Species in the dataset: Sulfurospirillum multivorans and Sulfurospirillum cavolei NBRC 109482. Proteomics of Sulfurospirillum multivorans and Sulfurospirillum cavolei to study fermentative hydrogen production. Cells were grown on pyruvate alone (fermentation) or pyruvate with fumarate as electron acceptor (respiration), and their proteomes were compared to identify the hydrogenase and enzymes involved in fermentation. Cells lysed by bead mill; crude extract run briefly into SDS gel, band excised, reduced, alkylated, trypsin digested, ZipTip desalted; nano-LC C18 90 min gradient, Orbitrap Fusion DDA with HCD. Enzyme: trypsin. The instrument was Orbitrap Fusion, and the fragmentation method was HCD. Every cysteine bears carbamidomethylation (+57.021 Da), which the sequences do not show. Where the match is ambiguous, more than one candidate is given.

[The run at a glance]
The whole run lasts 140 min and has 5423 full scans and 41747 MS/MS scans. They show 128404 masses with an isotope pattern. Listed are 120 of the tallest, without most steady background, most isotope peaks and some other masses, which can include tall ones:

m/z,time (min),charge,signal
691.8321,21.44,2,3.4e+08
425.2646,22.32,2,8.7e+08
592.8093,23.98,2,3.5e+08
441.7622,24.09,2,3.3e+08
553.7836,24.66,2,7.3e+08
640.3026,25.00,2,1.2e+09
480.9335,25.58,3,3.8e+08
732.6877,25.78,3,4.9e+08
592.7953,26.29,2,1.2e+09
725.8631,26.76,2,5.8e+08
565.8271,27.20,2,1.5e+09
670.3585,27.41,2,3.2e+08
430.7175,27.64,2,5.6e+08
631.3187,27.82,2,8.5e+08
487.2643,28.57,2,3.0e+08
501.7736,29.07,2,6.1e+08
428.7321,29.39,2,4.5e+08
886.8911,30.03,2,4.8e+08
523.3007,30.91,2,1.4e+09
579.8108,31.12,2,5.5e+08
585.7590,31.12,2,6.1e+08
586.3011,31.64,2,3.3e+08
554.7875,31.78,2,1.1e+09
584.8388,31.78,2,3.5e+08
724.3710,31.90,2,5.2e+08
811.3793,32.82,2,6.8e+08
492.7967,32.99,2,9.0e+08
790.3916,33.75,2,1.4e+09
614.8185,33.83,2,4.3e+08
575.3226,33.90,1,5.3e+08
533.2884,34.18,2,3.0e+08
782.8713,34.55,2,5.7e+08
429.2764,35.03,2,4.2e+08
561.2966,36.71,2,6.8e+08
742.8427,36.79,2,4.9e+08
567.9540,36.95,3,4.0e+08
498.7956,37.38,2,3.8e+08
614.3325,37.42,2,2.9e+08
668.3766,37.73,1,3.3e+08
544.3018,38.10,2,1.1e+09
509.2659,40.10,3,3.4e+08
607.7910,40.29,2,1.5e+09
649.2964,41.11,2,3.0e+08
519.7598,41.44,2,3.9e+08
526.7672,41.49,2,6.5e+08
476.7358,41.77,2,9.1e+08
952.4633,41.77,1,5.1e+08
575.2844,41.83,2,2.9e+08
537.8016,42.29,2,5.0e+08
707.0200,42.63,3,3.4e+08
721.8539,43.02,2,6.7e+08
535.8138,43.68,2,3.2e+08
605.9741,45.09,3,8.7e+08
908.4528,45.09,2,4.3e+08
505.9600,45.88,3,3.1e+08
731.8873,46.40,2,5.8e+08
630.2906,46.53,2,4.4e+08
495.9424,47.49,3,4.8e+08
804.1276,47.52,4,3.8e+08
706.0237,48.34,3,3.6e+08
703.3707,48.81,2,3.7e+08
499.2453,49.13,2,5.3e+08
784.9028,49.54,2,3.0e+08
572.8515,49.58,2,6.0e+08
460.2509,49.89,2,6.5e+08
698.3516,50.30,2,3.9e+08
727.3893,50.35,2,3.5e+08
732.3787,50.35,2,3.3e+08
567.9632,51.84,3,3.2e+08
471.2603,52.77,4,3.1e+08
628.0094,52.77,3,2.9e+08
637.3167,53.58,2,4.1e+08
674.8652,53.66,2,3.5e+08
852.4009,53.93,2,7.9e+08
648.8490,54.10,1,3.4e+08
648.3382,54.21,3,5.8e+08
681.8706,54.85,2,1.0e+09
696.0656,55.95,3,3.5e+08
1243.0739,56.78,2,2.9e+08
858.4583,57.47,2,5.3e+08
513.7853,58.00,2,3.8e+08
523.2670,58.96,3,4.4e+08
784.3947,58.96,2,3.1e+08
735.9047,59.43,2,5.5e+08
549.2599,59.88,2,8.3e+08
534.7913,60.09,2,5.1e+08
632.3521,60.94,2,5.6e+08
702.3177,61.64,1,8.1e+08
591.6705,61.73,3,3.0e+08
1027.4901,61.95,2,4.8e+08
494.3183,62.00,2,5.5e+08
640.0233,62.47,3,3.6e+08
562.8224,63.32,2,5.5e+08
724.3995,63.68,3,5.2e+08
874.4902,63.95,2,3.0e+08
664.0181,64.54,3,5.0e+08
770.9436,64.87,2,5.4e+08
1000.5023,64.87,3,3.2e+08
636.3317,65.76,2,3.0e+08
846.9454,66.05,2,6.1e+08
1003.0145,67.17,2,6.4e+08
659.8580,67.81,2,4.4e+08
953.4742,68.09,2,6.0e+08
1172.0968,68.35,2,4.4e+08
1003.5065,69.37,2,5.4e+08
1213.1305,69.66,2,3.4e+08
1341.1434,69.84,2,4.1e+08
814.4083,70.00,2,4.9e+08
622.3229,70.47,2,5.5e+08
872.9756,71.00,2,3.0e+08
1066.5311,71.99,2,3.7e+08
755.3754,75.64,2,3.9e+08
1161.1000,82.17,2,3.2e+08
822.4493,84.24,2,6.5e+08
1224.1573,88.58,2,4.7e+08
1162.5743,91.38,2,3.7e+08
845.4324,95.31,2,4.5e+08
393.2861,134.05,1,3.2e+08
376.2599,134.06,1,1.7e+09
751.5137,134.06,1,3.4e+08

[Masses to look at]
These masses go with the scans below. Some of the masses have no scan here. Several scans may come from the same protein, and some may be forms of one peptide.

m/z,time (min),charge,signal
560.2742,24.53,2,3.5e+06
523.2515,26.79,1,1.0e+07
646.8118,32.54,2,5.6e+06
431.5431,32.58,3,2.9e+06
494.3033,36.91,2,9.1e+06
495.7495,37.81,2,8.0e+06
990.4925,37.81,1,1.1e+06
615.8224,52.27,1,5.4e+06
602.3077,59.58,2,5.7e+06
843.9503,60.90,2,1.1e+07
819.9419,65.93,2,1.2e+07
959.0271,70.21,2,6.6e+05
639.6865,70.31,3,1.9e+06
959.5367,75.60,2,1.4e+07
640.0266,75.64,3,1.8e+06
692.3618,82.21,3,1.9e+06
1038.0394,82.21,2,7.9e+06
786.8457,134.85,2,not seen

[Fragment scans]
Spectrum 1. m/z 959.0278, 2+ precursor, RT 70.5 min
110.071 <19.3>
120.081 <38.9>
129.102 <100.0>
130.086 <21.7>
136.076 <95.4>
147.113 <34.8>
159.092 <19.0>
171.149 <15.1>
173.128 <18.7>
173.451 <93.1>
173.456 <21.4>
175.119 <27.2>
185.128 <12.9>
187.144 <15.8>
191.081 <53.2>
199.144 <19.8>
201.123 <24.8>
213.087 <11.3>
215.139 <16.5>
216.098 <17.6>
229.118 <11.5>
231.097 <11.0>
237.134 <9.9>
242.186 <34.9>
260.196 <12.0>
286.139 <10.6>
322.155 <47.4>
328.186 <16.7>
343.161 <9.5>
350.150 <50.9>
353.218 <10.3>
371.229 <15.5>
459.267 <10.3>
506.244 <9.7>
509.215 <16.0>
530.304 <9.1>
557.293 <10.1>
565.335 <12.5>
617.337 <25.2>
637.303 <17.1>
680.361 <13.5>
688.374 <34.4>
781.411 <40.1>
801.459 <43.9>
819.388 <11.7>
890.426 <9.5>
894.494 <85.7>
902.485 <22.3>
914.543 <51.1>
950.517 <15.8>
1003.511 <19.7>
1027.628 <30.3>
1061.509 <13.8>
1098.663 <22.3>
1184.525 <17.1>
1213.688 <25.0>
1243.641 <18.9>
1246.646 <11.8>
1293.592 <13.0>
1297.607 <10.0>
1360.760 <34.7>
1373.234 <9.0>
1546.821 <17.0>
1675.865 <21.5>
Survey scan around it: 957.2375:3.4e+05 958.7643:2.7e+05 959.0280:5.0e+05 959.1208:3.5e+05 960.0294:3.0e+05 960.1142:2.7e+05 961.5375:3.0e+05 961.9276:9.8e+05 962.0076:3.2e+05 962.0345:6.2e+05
Leading candidate: LKEGEFDAIILASAGINR (99%)
From: Porphobilinogen deaminase (hemC, A0AA86ANS8)
Peak labels: 914.543 y9, 801.459 y8, 120.081 imm. F, 242.186 b2, 1360.760 y13, 688.374 y7, 1027.628 y10, 175.119 y1, 617.337 y6, 1213.688 y12, 902.485 y17²⁺, 1098.663 y11, 1675.865 y16, 1003.511 b9, 216.098 int(SAG), 1546.821 y15, 950.517 parent-NH3²⁺, 371.229 b3, 819.388 b7, 353.218 b3-H2O, 459.267 y4, 557.293 b5, 890.426 b8, 530.304 y5

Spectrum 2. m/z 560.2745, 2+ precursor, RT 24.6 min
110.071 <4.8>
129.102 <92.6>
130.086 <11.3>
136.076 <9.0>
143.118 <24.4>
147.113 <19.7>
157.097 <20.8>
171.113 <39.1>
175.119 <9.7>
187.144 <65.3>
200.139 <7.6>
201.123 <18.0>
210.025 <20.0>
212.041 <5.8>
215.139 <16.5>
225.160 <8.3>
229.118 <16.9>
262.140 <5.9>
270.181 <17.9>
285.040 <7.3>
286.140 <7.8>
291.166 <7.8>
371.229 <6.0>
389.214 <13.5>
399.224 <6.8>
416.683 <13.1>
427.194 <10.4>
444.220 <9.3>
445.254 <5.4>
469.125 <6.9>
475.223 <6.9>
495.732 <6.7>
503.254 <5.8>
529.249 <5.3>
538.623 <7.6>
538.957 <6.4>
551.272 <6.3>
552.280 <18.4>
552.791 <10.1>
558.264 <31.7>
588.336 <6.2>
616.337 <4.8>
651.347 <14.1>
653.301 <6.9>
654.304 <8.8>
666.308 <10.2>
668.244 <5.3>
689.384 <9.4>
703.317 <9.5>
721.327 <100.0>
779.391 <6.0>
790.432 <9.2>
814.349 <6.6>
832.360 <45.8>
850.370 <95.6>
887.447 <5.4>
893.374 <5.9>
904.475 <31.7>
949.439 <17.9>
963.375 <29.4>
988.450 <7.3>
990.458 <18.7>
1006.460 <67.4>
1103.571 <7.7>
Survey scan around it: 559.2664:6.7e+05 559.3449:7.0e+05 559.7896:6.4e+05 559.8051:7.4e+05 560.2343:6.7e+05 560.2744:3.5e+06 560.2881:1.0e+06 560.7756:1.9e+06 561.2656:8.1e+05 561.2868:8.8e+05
Leading candidate: IGSPLENM(+15.99)DK (30%)
From: nitrite reductase (cytochrome; ammonia-forming) (SMUL_2170, A0AA86APT2), if the peptide is right
Peak labels: 129.102 y1-H2O, 1006.460 y9, 171.113 b2, 143.118 a2, 147.113 y1, 949.439 y8, 130.086 y1-NH3, 988.450 y9-H2O, 475.223 y8²⁺, 551.272 parent-H2O²⁺, 262.140 y2

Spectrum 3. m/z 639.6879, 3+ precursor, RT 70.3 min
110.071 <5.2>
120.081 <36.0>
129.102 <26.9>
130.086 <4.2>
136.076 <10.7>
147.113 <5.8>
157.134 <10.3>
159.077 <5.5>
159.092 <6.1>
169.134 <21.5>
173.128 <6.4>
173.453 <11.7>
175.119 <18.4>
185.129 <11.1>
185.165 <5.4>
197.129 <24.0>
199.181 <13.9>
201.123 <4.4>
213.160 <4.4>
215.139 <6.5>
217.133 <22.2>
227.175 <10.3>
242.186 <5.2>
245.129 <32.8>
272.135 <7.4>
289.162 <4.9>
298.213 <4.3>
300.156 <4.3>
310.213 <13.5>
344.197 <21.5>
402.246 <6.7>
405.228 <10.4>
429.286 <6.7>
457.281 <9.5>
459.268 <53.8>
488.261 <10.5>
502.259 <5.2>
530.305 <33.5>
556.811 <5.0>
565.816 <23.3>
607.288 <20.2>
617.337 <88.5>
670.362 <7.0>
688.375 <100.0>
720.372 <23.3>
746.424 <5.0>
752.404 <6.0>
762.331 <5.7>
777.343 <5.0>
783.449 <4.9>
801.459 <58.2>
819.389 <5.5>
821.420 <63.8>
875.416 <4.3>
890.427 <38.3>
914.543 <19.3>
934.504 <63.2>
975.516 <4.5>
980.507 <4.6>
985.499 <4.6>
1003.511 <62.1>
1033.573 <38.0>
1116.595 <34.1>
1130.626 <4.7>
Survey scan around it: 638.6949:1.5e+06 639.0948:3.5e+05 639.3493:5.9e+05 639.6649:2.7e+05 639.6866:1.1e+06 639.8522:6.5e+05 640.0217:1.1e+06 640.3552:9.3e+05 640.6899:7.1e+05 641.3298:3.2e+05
Same neutral mass as scan 1, in a different charge state and at about the same time. Shared peaks include that scan's b9, y1, y4, y5, y6, y7, y8 and y9.
Leading candidate: LKEGEFDAIILASAGINR (99%)
From: Porphobilinogen deaminase (hemC, A0AA86ANS8)
Peak labels: 688.375 y7, 617.337 y6, 1003.511 b9, 801.459 y8, 459.268 y4, 890.427 b8, 120.081 imm. F, 1116.595 b10, 530.305 y5, 914.543 y9, 175.119 y1, 199.181 int(II-CO), 185.129 int(AI), 157.134 int(AI-CO), 227.175 int(II), 272.135 y2-NH3, 670.362 y7-H2O, 402.246 y3, 159.077 int(AS), 819.389 b7, 502.259 b9²⁺, 242.186 b2, 289.162 y2, 783.449 y8-H2O, 985.499 b9-H2O, 975.516 a9, 298.213 int(AII), 300.156 int(DAI)

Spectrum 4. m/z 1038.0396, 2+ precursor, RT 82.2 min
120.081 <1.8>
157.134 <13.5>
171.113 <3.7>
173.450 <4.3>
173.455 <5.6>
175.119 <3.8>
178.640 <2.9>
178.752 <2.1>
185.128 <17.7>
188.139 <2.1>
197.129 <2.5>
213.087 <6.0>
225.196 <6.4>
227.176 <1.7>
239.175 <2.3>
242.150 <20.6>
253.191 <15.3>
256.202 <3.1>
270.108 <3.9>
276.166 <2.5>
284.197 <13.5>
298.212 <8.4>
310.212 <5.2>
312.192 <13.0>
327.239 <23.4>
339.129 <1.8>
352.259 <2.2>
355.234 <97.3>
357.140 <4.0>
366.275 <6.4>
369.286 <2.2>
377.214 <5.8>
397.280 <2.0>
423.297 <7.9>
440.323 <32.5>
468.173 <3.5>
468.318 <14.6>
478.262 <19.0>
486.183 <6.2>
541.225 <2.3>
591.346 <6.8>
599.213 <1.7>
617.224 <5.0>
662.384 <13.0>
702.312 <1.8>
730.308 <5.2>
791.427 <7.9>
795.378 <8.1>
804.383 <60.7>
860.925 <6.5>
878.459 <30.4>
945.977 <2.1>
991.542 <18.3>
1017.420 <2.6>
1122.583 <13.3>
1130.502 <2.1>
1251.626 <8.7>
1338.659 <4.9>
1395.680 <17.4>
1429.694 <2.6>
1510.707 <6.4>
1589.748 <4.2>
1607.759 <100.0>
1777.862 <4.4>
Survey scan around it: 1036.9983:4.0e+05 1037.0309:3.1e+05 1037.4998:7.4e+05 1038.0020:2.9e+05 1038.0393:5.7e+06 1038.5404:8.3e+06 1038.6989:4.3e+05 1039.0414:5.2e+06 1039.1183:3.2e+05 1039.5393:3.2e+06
Leading candidate: AILGLPDGSEMLSEAITTTR (99%)
From: Porphobilinogen deaminase (hemC, A0AA86ANS8)
Peak labels: 1607.759 y15, 355.234 b4, 804.383 y15²⁺, 440.323 a5, 878.459 y8, 327.239 a4, 478.262 y4, 991.542 y9, 185.128 b2, 1395.680 y13, 468.318 b5, 157.134 a2, 284.197 int(ILG), 1122.583 y10, 662.384 y6, 1251.626 y11, 298.212 b3, 795.378 y15-H2O²⁺, 791.427 y7, 591.346 y5, 860.925 y16²⁺, 1510.707 y14, 486.183 int(PDGSE), 213.087 int(PD), 377.214 y3, 617.224 int(PDGSEM), 1338.659 y12, 1777.862 y17, 1589.748 y15-H2O, 357.140 int(PDGS), 270.108 int(PDG), 175.119 y1, 171.113 int(LG), 276.166 y2, 945.977 y18²⁺, 397.280 int(ILGL), 227.176 int(IL)

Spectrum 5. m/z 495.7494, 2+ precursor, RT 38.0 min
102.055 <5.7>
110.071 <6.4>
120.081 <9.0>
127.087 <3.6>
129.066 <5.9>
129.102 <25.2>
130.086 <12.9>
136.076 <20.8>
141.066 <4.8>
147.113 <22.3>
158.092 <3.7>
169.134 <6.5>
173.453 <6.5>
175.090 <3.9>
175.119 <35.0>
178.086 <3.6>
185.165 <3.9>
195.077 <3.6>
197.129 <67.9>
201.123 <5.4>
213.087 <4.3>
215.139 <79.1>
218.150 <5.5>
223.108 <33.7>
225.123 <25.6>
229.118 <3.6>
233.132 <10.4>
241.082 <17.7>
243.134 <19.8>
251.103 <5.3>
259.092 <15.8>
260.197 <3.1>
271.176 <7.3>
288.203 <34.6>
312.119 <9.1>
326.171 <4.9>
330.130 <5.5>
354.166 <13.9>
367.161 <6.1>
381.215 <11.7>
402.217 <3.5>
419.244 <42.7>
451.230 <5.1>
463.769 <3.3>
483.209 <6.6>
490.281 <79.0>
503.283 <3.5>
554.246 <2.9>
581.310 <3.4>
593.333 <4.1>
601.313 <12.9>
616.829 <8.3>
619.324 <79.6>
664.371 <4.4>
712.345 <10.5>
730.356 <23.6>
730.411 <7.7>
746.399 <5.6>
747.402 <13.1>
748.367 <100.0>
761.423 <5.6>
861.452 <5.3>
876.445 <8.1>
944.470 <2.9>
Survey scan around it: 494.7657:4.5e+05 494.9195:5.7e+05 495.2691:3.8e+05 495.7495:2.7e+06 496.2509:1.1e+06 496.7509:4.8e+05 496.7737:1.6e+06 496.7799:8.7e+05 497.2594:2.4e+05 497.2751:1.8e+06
Leading candidate: ELEEAMLR (99%)
From: Porphobilinogen deaminase (hemC, A0AA86ANS8)
Peak labels: 748.367 y6, 619.324 y5, 215.139 a2, 490.281 y4, 419.244 y3, 175.119 y1, 288.203 y2, 225.123 b2-H2O, 730.356 y6-H2O, 243.134 b2, 241.082 int(EE-H2O), 259.092 int(EE), 354.166 b3-H2O, 601.313 y5-H2O, 312.119 int(EEA-H2O), 271.176 y2-NH3, 483.209 b4-H2O, 102.055 a1, 330.130 int(EEA), 861.452 y7, 158.092 y1-NH3, 402.217 y3-NH3, 554.246 b5-H2O

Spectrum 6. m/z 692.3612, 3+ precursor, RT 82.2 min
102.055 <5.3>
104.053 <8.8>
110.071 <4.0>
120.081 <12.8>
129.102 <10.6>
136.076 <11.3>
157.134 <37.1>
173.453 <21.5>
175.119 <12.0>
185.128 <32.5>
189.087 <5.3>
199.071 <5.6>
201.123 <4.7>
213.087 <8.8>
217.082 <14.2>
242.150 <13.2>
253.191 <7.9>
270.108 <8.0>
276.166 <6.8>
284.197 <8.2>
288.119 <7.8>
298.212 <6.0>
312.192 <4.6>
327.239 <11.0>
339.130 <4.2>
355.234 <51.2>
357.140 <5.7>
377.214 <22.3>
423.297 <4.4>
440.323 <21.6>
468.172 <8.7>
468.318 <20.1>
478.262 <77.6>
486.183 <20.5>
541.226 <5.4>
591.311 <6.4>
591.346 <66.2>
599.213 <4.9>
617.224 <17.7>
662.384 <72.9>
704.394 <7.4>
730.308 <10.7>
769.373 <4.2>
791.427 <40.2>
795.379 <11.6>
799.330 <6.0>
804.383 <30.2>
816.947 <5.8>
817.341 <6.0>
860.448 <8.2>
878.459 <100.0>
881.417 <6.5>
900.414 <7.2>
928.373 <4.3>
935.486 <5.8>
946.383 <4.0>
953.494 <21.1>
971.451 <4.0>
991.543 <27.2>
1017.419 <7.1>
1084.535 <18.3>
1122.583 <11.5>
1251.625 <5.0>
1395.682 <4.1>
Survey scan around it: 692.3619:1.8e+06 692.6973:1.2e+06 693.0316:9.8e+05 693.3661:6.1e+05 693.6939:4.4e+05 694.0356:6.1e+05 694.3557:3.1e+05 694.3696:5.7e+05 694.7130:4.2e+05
The same neutral mass as scan 4, in a different charge state and at about the same time. Recurring here: that scan's y6, y7, y8, y9, y10, y11, y13 and y15²⁺.
Leading candidate: AILGLPDGSEMLSEAITTTR (99%)
From: Porphobilinogen deaminase (hemC, A0AA86ANS8)
Peak labels: 878.459 y8, 478.262 y4, 662.384 y6, 591.346 y5, 355.234 b4, 791.427 y7, 157.134 a2, 185.128 b2, 804.383 y15²⁺, 991.543 y9, 377.214 y3, 440.323 a5, 953.494 b10, 486.183 int(PDGSE), 468.318 b5, 1084.535 b11, 617.224 int(PDGSEM), 217.082 int(SE), 175.119 y1, 795.379 y15-H2O²⁺, 1122.583 y10, 327.239 a4, 104.053 imm. M, 213.087 int(PD), 284.197 int(ILG), 860.448 y8-H2O, 270.108 int(PDG), 288.119 int(SEA), 276.166 y2, 298.212 b3, 935.486 b10-H2O, 357.140 int(PDGS), 199.071 int(SE-H2O), 102.055 imm. E, 189.087 int(SE-CO), 1251.625 y11, 201.123 int(LS), 1395.682 y13

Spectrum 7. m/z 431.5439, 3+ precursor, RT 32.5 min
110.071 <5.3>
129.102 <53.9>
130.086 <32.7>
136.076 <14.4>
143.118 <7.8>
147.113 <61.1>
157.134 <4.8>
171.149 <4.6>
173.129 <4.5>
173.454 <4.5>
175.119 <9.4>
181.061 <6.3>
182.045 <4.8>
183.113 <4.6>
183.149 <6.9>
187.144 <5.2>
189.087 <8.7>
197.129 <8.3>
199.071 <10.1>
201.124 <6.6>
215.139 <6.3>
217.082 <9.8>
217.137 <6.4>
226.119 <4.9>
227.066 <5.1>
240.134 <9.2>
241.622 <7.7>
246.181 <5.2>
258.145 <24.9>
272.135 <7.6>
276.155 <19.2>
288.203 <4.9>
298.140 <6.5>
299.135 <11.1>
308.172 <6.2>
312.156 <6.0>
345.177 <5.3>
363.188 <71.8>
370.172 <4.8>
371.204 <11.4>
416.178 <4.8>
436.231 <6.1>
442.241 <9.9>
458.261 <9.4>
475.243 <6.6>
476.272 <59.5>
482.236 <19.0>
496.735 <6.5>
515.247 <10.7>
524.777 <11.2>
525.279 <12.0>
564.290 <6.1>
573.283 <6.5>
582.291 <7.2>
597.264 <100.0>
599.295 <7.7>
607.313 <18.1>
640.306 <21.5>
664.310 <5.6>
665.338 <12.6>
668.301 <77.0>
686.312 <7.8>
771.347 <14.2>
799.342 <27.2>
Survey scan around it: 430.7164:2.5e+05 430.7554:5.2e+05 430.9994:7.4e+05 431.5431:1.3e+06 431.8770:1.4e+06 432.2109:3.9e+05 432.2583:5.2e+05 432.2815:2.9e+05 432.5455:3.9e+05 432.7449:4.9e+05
Leading candidate: EDVRDAMLSEK (99%)
From: Porphobilinogen deaminase (hemC, A0AA86ANS8)
Peak labels: 597.264 b5-H2O, 668.301 b6-H2O, 363.188 y3, 147.113 y1, 476.272 y4, 129.102 y1-H2O, 130.086 y1-NH3, 799.342 b7-H2O, 258.145 y2-H2O, 276.155 y2, 482.236 b4-H2O, 607.313 y5, 525.279 y9²⁺ iso1, 371.204 int(DVR), 524.777 y9²⁺, 299.135 b5-H2O²⁺, 442.241 int(VRDA), 217.082 a2, 458.261 y4-H2O, 686.312 b6, 241.622 b4-H2O²⁺, 272.135 int(RD), 582.291 y10²⁺, 201.124 int(LS), 475.243 y8²⁺, 573.283 y10-H2O²⁺, 345.177 y3-H2O, 227.066 b2-H2O, 183.113 int(LS-H2O), 173.129 int(LS-CO)
Probably co-isolated: KGDDVITQNFR/3 at m/z 431.56, with 175.119 y1, 416.178 b4, 436.231 y3, 515.247 b5, 564.290 y4, 665.338 y5

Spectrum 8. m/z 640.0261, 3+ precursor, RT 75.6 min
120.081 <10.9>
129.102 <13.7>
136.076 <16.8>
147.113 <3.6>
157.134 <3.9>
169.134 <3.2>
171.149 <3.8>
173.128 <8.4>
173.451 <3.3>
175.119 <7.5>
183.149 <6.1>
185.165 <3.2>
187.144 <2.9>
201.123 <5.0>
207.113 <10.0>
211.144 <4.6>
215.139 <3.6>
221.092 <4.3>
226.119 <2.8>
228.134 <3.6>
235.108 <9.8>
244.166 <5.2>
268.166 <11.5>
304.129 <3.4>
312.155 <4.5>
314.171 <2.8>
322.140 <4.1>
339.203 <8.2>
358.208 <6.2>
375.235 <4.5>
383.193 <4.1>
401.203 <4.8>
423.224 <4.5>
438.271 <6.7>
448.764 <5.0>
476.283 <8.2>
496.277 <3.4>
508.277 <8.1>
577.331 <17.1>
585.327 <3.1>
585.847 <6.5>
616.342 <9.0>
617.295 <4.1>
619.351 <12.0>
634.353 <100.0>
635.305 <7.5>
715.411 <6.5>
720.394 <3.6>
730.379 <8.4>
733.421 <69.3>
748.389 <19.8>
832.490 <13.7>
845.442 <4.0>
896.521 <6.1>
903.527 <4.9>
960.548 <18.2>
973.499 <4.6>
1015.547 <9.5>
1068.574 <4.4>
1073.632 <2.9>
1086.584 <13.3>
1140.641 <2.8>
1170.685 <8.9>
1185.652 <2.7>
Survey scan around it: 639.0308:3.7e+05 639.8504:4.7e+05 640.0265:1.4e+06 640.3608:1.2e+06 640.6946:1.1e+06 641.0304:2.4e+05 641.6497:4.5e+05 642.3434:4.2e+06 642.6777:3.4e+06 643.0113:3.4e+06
Leading candidate: YASLEALPLGAVVGTTSLR (99%)
From: Porphobilinogen deaminase (hemC, A0AA86ANS8)
Peak labels: 634.353 y6, 733.421 y7, 748.389 b7, 960.548 y10, 577.331 y5, 136.076 imm. Y, 832.490 y8, 1086.584 b11, 268.166 int(PLG), 207.113 a2, 235.108 b2, 1015.547 b10, 616.342 y6-H2O, 1170.685 y12, 173.128 int(SL-CO), 730.379 b7-H2O, 476.283 y4, 339.203 int(PLGA), 635.305 b6, 175.119 y1, 438.271 int(PLGAV), 585.847 y12²⁺, 715.411 y7-H2O, 358.208 y3-NH3, 183.149 int(LP-CO), 201.123 int(SL), 903.527 y9, 401.203 int(ASLE), 211.144 int(LP), 375.235 y3, 1068.574 b11-H2O, 322.140 b3, 617.295 b6-H2O, 845.442 b8, 720.394 a7, 228.134 int(GAV), 304.129 b3-H2O, 1073.632 y11, 314.171 int(LEA), 1185.652 b12

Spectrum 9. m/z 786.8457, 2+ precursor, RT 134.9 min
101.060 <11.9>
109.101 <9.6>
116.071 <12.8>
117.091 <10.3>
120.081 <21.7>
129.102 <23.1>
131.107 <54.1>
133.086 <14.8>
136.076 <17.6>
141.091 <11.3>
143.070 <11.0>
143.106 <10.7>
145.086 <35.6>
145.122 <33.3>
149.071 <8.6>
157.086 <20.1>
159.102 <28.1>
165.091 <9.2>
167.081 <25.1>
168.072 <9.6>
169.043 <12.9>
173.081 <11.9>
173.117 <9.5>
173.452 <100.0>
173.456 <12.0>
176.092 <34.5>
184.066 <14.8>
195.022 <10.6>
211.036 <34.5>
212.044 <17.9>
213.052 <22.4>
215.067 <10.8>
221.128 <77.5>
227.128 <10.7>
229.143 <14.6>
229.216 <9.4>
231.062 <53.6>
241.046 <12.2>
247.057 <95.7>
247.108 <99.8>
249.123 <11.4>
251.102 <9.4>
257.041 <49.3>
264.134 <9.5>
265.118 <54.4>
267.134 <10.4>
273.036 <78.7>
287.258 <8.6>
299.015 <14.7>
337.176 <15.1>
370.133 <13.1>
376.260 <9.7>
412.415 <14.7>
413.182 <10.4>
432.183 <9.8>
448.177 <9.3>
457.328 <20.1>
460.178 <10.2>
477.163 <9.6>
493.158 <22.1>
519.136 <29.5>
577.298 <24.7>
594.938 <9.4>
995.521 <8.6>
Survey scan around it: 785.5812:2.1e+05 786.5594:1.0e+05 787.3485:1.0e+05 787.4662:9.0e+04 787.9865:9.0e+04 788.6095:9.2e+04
Leading candidate: unidentified

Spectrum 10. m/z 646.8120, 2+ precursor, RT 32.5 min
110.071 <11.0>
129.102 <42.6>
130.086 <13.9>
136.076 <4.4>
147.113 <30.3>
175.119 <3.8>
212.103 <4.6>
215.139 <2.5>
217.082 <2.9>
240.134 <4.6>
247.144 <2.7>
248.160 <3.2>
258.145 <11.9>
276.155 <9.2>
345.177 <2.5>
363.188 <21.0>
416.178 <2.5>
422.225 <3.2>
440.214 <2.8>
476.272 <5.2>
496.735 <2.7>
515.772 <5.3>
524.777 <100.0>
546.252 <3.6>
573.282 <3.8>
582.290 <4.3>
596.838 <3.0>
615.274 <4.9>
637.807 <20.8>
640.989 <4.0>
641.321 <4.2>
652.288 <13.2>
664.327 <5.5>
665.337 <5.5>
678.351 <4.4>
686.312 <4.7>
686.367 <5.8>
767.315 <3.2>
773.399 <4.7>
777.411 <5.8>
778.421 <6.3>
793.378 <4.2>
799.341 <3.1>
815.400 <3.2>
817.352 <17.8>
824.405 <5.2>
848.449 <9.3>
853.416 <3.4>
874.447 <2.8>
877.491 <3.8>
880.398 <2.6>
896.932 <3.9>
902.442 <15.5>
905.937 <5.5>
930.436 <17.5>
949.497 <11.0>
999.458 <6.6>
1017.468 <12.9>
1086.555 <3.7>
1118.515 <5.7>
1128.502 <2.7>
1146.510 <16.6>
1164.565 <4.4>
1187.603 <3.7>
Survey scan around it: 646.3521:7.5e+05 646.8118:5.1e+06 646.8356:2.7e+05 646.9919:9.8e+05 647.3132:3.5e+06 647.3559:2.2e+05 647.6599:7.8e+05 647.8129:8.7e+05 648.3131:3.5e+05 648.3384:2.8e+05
Same neutral mass as scan 7, at another charge and at about the same time. The peaks in common include that scan's b6, y1, y2, y3, y4, y9²⁺ and y10²⁺.
Leading candidate: EDVRDAMLSEK (99%)
From: Porphobilinogen deaminase (hemC, A0AA86ANS8)
Peak labels: 524.777 y9²⁺, 129.102 y1-H2O, 147.113 y1, 363.188 y3, 637.807 parent-H2O²⁺, 817.352 b7, 930.436 b8, 1146.510 b10, 902.442 a8, 130.086 y1-NH3, 1017.468 b9, 258.145 y2-H2O, 276.155 y2, 999.458 b9-H2O, 1118.515 a10, 515.772 y9-H2O²⁺, 476.272 y4, 615.274 b5, 686.312 b6, 678.351 y6, 582.290 y10²⁺, 793.378 y7, 573.282 y10-H2O²⁺, 799.341 b7-H2O, 217.082 a2, 1128.502 b10-H2O, 345.177 y3-H2O
Probably co-isolated: KGDDVITQNFR/2 at m/z 646.83, with 175.119 y1, 416.178 b4, 665.337 y5, 778.421 y6, 877.491 y7, 1164.565 y10

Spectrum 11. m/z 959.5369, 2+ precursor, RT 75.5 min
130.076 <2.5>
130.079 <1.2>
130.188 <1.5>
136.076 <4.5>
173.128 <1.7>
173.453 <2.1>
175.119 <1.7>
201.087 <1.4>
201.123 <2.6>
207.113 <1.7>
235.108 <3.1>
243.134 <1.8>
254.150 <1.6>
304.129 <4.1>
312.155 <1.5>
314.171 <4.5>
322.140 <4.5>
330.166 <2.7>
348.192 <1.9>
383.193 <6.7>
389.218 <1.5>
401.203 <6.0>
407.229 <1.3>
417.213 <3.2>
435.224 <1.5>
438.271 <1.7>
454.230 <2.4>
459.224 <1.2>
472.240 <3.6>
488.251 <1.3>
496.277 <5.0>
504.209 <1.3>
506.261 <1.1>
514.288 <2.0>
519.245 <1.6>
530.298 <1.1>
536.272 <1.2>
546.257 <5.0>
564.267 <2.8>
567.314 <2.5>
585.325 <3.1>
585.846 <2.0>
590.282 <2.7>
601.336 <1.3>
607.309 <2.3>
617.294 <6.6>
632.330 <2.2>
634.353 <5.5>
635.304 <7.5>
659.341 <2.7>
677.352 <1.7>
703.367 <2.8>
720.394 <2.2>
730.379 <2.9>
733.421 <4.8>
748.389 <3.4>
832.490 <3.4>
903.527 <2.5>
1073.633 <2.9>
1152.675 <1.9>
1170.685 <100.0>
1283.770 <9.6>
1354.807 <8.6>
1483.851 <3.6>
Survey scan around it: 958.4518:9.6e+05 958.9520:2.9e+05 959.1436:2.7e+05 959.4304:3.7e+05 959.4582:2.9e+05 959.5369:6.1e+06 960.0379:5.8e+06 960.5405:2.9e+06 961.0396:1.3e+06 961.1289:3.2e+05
The same neutral mass as scan 8, in a different charge state and at about the same time. Recurring here: that scan's y1, y6, y7, y8, y9, y11, y12 and y12²⁺.
Leading candidate: YASLEALPLGAVVGTTSLR (99%)
From: Porphobilinogen deaminase (hemC, A0AA86ANS8)
Peak labels: 1170.685 y12, 1283.770 y13, 1354.807 y14, 635.304 b6, 617.294 b6-H2O, 401.203 int(ASLE), 634.353 y6, 546.257 b5-H2O, 733.421 y7, 314.171 int(LEA), 322.140 b3, 136.076 imm. Y, 304.129 b3-H2O, 1483.851 y15, 748.389 b7, 832.490 y8, 417.213 b4-H2O, 235.108 b2, 730.379 b7-H2O, 1073.633 y11, 564.267 b5, 330.166 int(SLE), 201.123 int(SL), 903.527 y9, 607.309 a6, 720.394 a7, 585.846 y12²⁺, 1152.675 y12-H2O, 243.134 int(LE), 438.271 int(PLGAV), 207.113 a2, 173.128 int(SL-CO), 175.119 y1, 435.224 b4, 312.155 int(SLE-H2O), 201.087 int(EA), 407.229 a4, 536.272 a5

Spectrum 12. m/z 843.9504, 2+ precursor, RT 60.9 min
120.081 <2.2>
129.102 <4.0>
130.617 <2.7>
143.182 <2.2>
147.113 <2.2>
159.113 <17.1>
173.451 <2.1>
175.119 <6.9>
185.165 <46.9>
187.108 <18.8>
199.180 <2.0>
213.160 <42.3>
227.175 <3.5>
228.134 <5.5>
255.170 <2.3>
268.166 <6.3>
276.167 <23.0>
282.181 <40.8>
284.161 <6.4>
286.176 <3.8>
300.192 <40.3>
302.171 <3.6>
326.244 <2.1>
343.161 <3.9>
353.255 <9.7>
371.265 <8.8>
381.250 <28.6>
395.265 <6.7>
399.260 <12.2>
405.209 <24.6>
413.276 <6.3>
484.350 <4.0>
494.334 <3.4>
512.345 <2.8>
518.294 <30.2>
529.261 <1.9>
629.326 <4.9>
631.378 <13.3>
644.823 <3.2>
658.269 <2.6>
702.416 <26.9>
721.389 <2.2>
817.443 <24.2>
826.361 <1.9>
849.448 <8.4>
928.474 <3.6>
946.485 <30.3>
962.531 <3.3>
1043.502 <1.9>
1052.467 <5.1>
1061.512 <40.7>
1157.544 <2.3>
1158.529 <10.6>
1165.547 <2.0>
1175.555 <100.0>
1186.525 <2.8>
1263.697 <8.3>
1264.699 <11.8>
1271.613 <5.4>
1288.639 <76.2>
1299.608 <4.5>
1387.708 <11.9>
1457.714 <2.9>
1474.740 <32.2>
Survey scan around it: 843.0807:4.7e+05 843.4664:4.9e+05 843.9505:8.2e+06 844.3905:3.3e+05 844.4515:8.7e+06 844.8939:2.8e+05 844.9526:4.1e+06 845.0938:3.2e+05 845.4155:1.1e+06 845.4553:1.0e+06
Leading candidate: LVSVLNDEDAIIETR (99%)
From: Porphobilinogen deaminase (hemC, A0AA86ANS8)
Peak labels: 1175.555 y10, 1288.639 y11, 185.165 a2, 213.160 b2, 282.181 b3-H2O, 1061.512 y9, 300.192 b3, 1474.740 y13, 946.485 y8, 518.294 y4, 381.250 b4-H2O, 702.416 y6, 405.209 y3, 817.443 y7, 276.167 y2, 187.108 int(VS), 159.113 int(VS-CO), 631.378 y5, 399.260 b4, 1387.708 y12, 1158.529 y10-NH3, 371.265 a4, 175.119 y1, 268.166 int(VSV-H2O), 228.134 int(LN), 1271.613 y11-NH3, 484.350 a5, 343.161 int(LND), 286.176 int(VSV), 928.474 y8-H2O, 227.175 int(II), 494.334 b5-H2O, 644.823 y11²⁺, 1457.714 y13-NH3, 512.345 b5, 1157.544 y10-H2O, 199.180 int(II-CO), 1043.502 y9-H2O

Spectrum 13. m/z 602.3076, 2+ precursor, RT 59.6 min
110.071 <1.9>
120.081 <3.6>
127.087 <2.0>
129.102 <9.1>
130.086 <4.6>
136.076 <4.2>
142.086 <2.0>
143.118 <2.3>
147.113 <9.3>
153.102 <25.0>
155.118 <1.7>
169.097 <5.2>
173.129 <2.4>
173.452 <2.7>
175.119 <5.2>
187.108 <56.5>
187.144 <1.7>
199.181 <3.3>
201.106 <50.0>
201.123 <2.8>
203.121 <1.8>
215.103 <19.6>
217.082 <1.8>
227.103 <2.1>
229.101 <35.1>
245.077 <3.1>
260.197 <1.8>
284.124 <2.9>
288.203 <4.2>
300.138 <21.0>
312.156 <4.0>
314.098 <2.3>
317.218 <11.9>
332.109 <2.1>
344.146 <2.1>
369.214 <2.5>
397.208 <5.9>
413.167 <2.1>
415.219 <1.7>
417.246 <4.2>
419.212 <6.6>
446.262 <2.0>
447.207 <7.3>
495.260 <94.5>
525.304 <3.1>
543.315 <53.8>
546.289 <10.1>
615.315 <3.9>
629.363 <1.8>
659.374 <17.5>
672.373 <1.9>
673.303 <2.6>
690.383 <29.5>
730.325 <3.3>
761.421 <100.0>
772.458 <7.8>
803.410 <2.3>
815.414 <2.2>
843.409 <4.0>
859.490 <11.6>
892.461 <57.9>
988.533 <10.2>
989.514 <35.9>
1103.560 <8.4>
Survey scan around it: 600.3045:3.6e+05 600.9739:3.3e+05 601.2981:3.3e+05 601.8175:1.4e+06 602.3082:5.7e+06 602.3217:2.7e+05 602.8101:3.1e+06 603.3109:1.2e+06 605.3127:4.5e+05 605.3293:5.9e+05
Leading candidate: DVPMAFPEGLK (99%)
From: Porphobilinogen deaminase (hemC, A0AA86ANS8)
Peak labels: 761.421 y7, 495.260 y9²⁺, 892.461 y8, 187.108 a2, 543.315 y5, 201.106 int(PM-CO), 989.514 y9, 229.101 int(PM), 690.383 y6, 300.138 int(PMA), 215.103 b2, 317.218 y3, 147.113 y1, 129.102 y1-H2O, 447.207 int(PMAF), 397.208 int(PEGL), 130.086 y1-NH3, 312.156 b3, 120.081 imm. F, 525.304 y5-H2O, 284.124 int(PEG), 673.303 int(PMAFPE), 227.103 int(PE), 446.262 y4, 672.373 y6-H2O, 260.197 y2
Probably co-isolated: VDESLLEELR/2 at m/z 601.82, with 175.119 y1, 288.203 y2, 344.146 b3, 417.246 y3, 546.289 y4, 659.374 y5, 772.458 y6, 859.490 y7, 988.533 y8, 1103.560 y9

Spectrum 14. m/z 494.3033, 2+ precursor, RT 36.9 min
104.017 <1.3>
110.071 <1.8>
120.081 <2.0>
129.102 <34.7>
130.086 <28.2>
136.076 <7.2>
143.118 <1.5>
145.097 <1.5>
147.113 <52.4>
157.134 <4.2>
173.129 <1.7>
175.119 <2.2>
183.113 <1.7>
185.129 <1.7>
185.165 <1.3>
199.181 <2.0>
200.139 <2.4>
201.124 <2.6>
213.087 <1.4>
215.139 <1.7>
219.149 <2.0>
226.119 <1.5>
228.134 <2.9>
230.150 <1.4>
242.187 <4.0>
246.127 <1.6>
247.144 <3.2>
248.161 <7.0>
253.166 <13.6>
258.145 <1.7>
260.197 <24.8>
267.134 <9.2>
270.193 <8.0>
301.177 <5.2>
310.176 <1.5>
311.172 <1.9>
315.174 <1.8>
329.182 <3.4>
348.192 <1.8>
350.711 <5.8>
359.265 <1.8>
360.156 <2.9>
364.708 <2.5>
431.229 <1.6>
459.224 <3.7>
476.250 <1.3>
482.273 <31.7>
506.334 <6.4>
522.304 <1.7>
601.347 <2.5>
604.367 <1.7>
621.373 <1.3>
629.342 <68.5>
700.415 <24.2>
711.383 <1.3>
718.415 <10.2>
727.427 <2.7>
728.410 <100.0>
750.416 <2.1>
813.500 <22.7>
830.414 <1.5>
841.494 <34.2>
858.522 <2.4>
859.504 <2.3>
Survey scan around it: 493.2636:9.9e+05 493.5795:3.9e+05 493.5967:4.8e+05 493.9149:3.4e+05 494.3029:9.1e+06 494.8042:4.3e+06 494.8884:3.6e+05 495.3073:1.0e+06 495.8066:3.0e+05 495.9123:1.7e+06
Leading candidate: LRPDFVIK (99%)
From: Porphobilinogen deaminase (hemC, A0AA86ANS8)
Peak labels: 728.410 b6, 629.342 b5, 147.113 y1, 129.102 y1-H2O, 841.494 b7, 482.273 b4, 130.086 y1-NH3, 260.197 y2, 700.415 a6, 813.500 a7, 253.166 b2-NH3, 718.415 y6, 270.193 b2, 506.334 y4, 242.187 y2-H2O, 459.224 int(PDFV), 247.144 int(FV), 360.156 int(PDF), 601.347 a5, 364.708 b6²⁺, 120.081 imm. F, 219.149 int(FV-CO), 359.265 y3, 315.174 b5²⁺, 213.087 int(PD), 711.383 b6-NH3

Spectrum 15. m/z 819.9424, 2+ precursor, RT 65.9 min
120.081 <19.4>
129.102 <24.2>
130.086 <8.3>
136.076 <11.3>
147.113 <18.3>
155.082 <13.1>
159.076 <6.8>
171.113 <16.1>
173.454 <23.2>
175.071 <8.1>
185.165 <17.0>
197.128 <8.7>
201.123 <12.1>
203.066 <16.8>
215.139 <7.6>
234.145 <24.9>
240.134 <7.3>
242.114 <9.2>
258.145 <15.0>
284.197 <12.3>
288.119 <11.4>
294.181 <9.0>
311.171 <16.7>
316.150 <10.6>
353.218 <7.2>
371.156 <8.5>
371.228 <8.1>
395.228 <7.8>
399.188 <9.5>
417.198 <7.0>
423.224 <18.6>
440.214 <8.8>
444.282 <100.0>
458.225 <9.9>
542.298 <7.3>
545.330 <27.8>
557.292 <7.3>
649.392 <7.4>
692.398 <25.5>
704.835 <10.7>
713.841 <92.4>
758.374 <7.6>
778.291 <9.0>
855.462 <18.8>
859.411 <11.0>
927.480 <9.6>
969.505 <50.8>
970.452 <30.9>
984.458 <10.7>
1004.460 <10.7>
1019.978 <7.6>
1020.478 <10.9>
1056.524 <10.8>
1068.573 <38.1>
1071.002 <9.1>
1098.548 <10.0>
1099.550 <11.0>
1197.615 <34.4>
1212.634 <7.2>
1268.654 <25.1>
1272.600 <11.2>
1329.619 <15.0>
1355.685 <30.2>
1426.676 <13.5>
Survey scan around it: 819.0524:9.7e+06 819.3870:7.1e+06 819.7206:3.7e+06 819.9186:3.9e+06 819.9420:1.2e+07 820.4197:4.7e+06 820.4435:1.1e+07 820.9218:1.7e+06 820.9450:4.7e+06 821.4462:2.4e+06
Leading candidate: LGLSAEVNYFTPISK (99%)
From: Porphobilinogen deaminase (hemC, A0AA86ANS8)
Peak labels: 444.282 y4, 969.505 y8, 1068.573 y9, 1197.615 y10, 1355.685 y12, 545.330 y5, 692.398 y6, 1268.654 y11, 234.145 y2, 129.102 y1-H2O, 120.081 imm. F, 855.462 y7, 147.113 y1, 171.113 b2, 258.145 int(GLS), 284.197 b3, 201.123 int(LS), 288.119 int(SAE), 136.076 imm. Y, 130.086 y1-NH3, 371.228 b4, 240.134 int(GLS-H2O), 353.218 b4-H2O, 159.076 int(SA)
Probably co-isolated: LVPGSEEYDLIFEK/2 at m/z 819.92, with 423.224 y3, 649.392 y5, 927.480 y7, 1056.524 y8, 1272.600 y10, 1329.619 y11, 1426.676 y12

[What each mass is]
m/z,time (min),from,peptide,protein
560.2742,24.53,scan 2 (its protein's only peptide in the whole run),IGSPLENM(+15.99)DK (only a guess),"nitrite reductase (cytochrome; ammonia-forming) (A0AA86APT2), if the peptide is right (rests on one peptide)"
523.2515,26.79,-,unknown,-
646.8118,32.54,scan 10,EDVRDAMLSEK,hemC
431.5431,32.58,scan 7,EDVRDAMLSEK,hemC
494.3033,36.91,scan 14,LRPDFVIK,hemC
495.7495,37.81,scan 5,ELEEAMLR,hemC
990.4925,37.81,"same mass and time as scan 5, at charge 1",ELEEAMLR,hemC
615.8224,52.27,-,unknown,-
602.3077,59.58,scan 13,DVPMAFPEGLK,hemC
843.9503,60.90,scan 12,LVSVLNDEDAIIETR,hemC
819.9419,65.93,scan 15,LGLSAEVNYFTPISK,hemC
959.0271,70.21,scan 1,LKEGEFDAIILASAGINR,hemC
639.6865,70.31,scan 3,LKEGEFDAIILASAGINR,hemC
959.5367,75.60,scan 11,YASLEALPLGAVVGTTSLR,hemC
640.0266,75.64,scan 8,YASLEALPLGAVVGTTSLR,hemC
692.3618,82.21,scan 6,AILGLPDGSEMLSEAITTTR,hemC
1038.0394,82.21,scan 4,AILGLPDGSEMLSEAITTTR,hemC
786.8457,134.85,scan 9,unknown,-

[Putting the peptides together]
- Scans 1, 3, 4, 5, 6, 7, 8, 10, 11, 12, 13, 14 and 15: 9 peptides of Porphobilinogen deaminase (hemC, A0AA86ANS8). These scans cover residues 63-70, 82-92, 100-129, 137-144, 157-189, 214-228 and 260-279 of its 314 residues.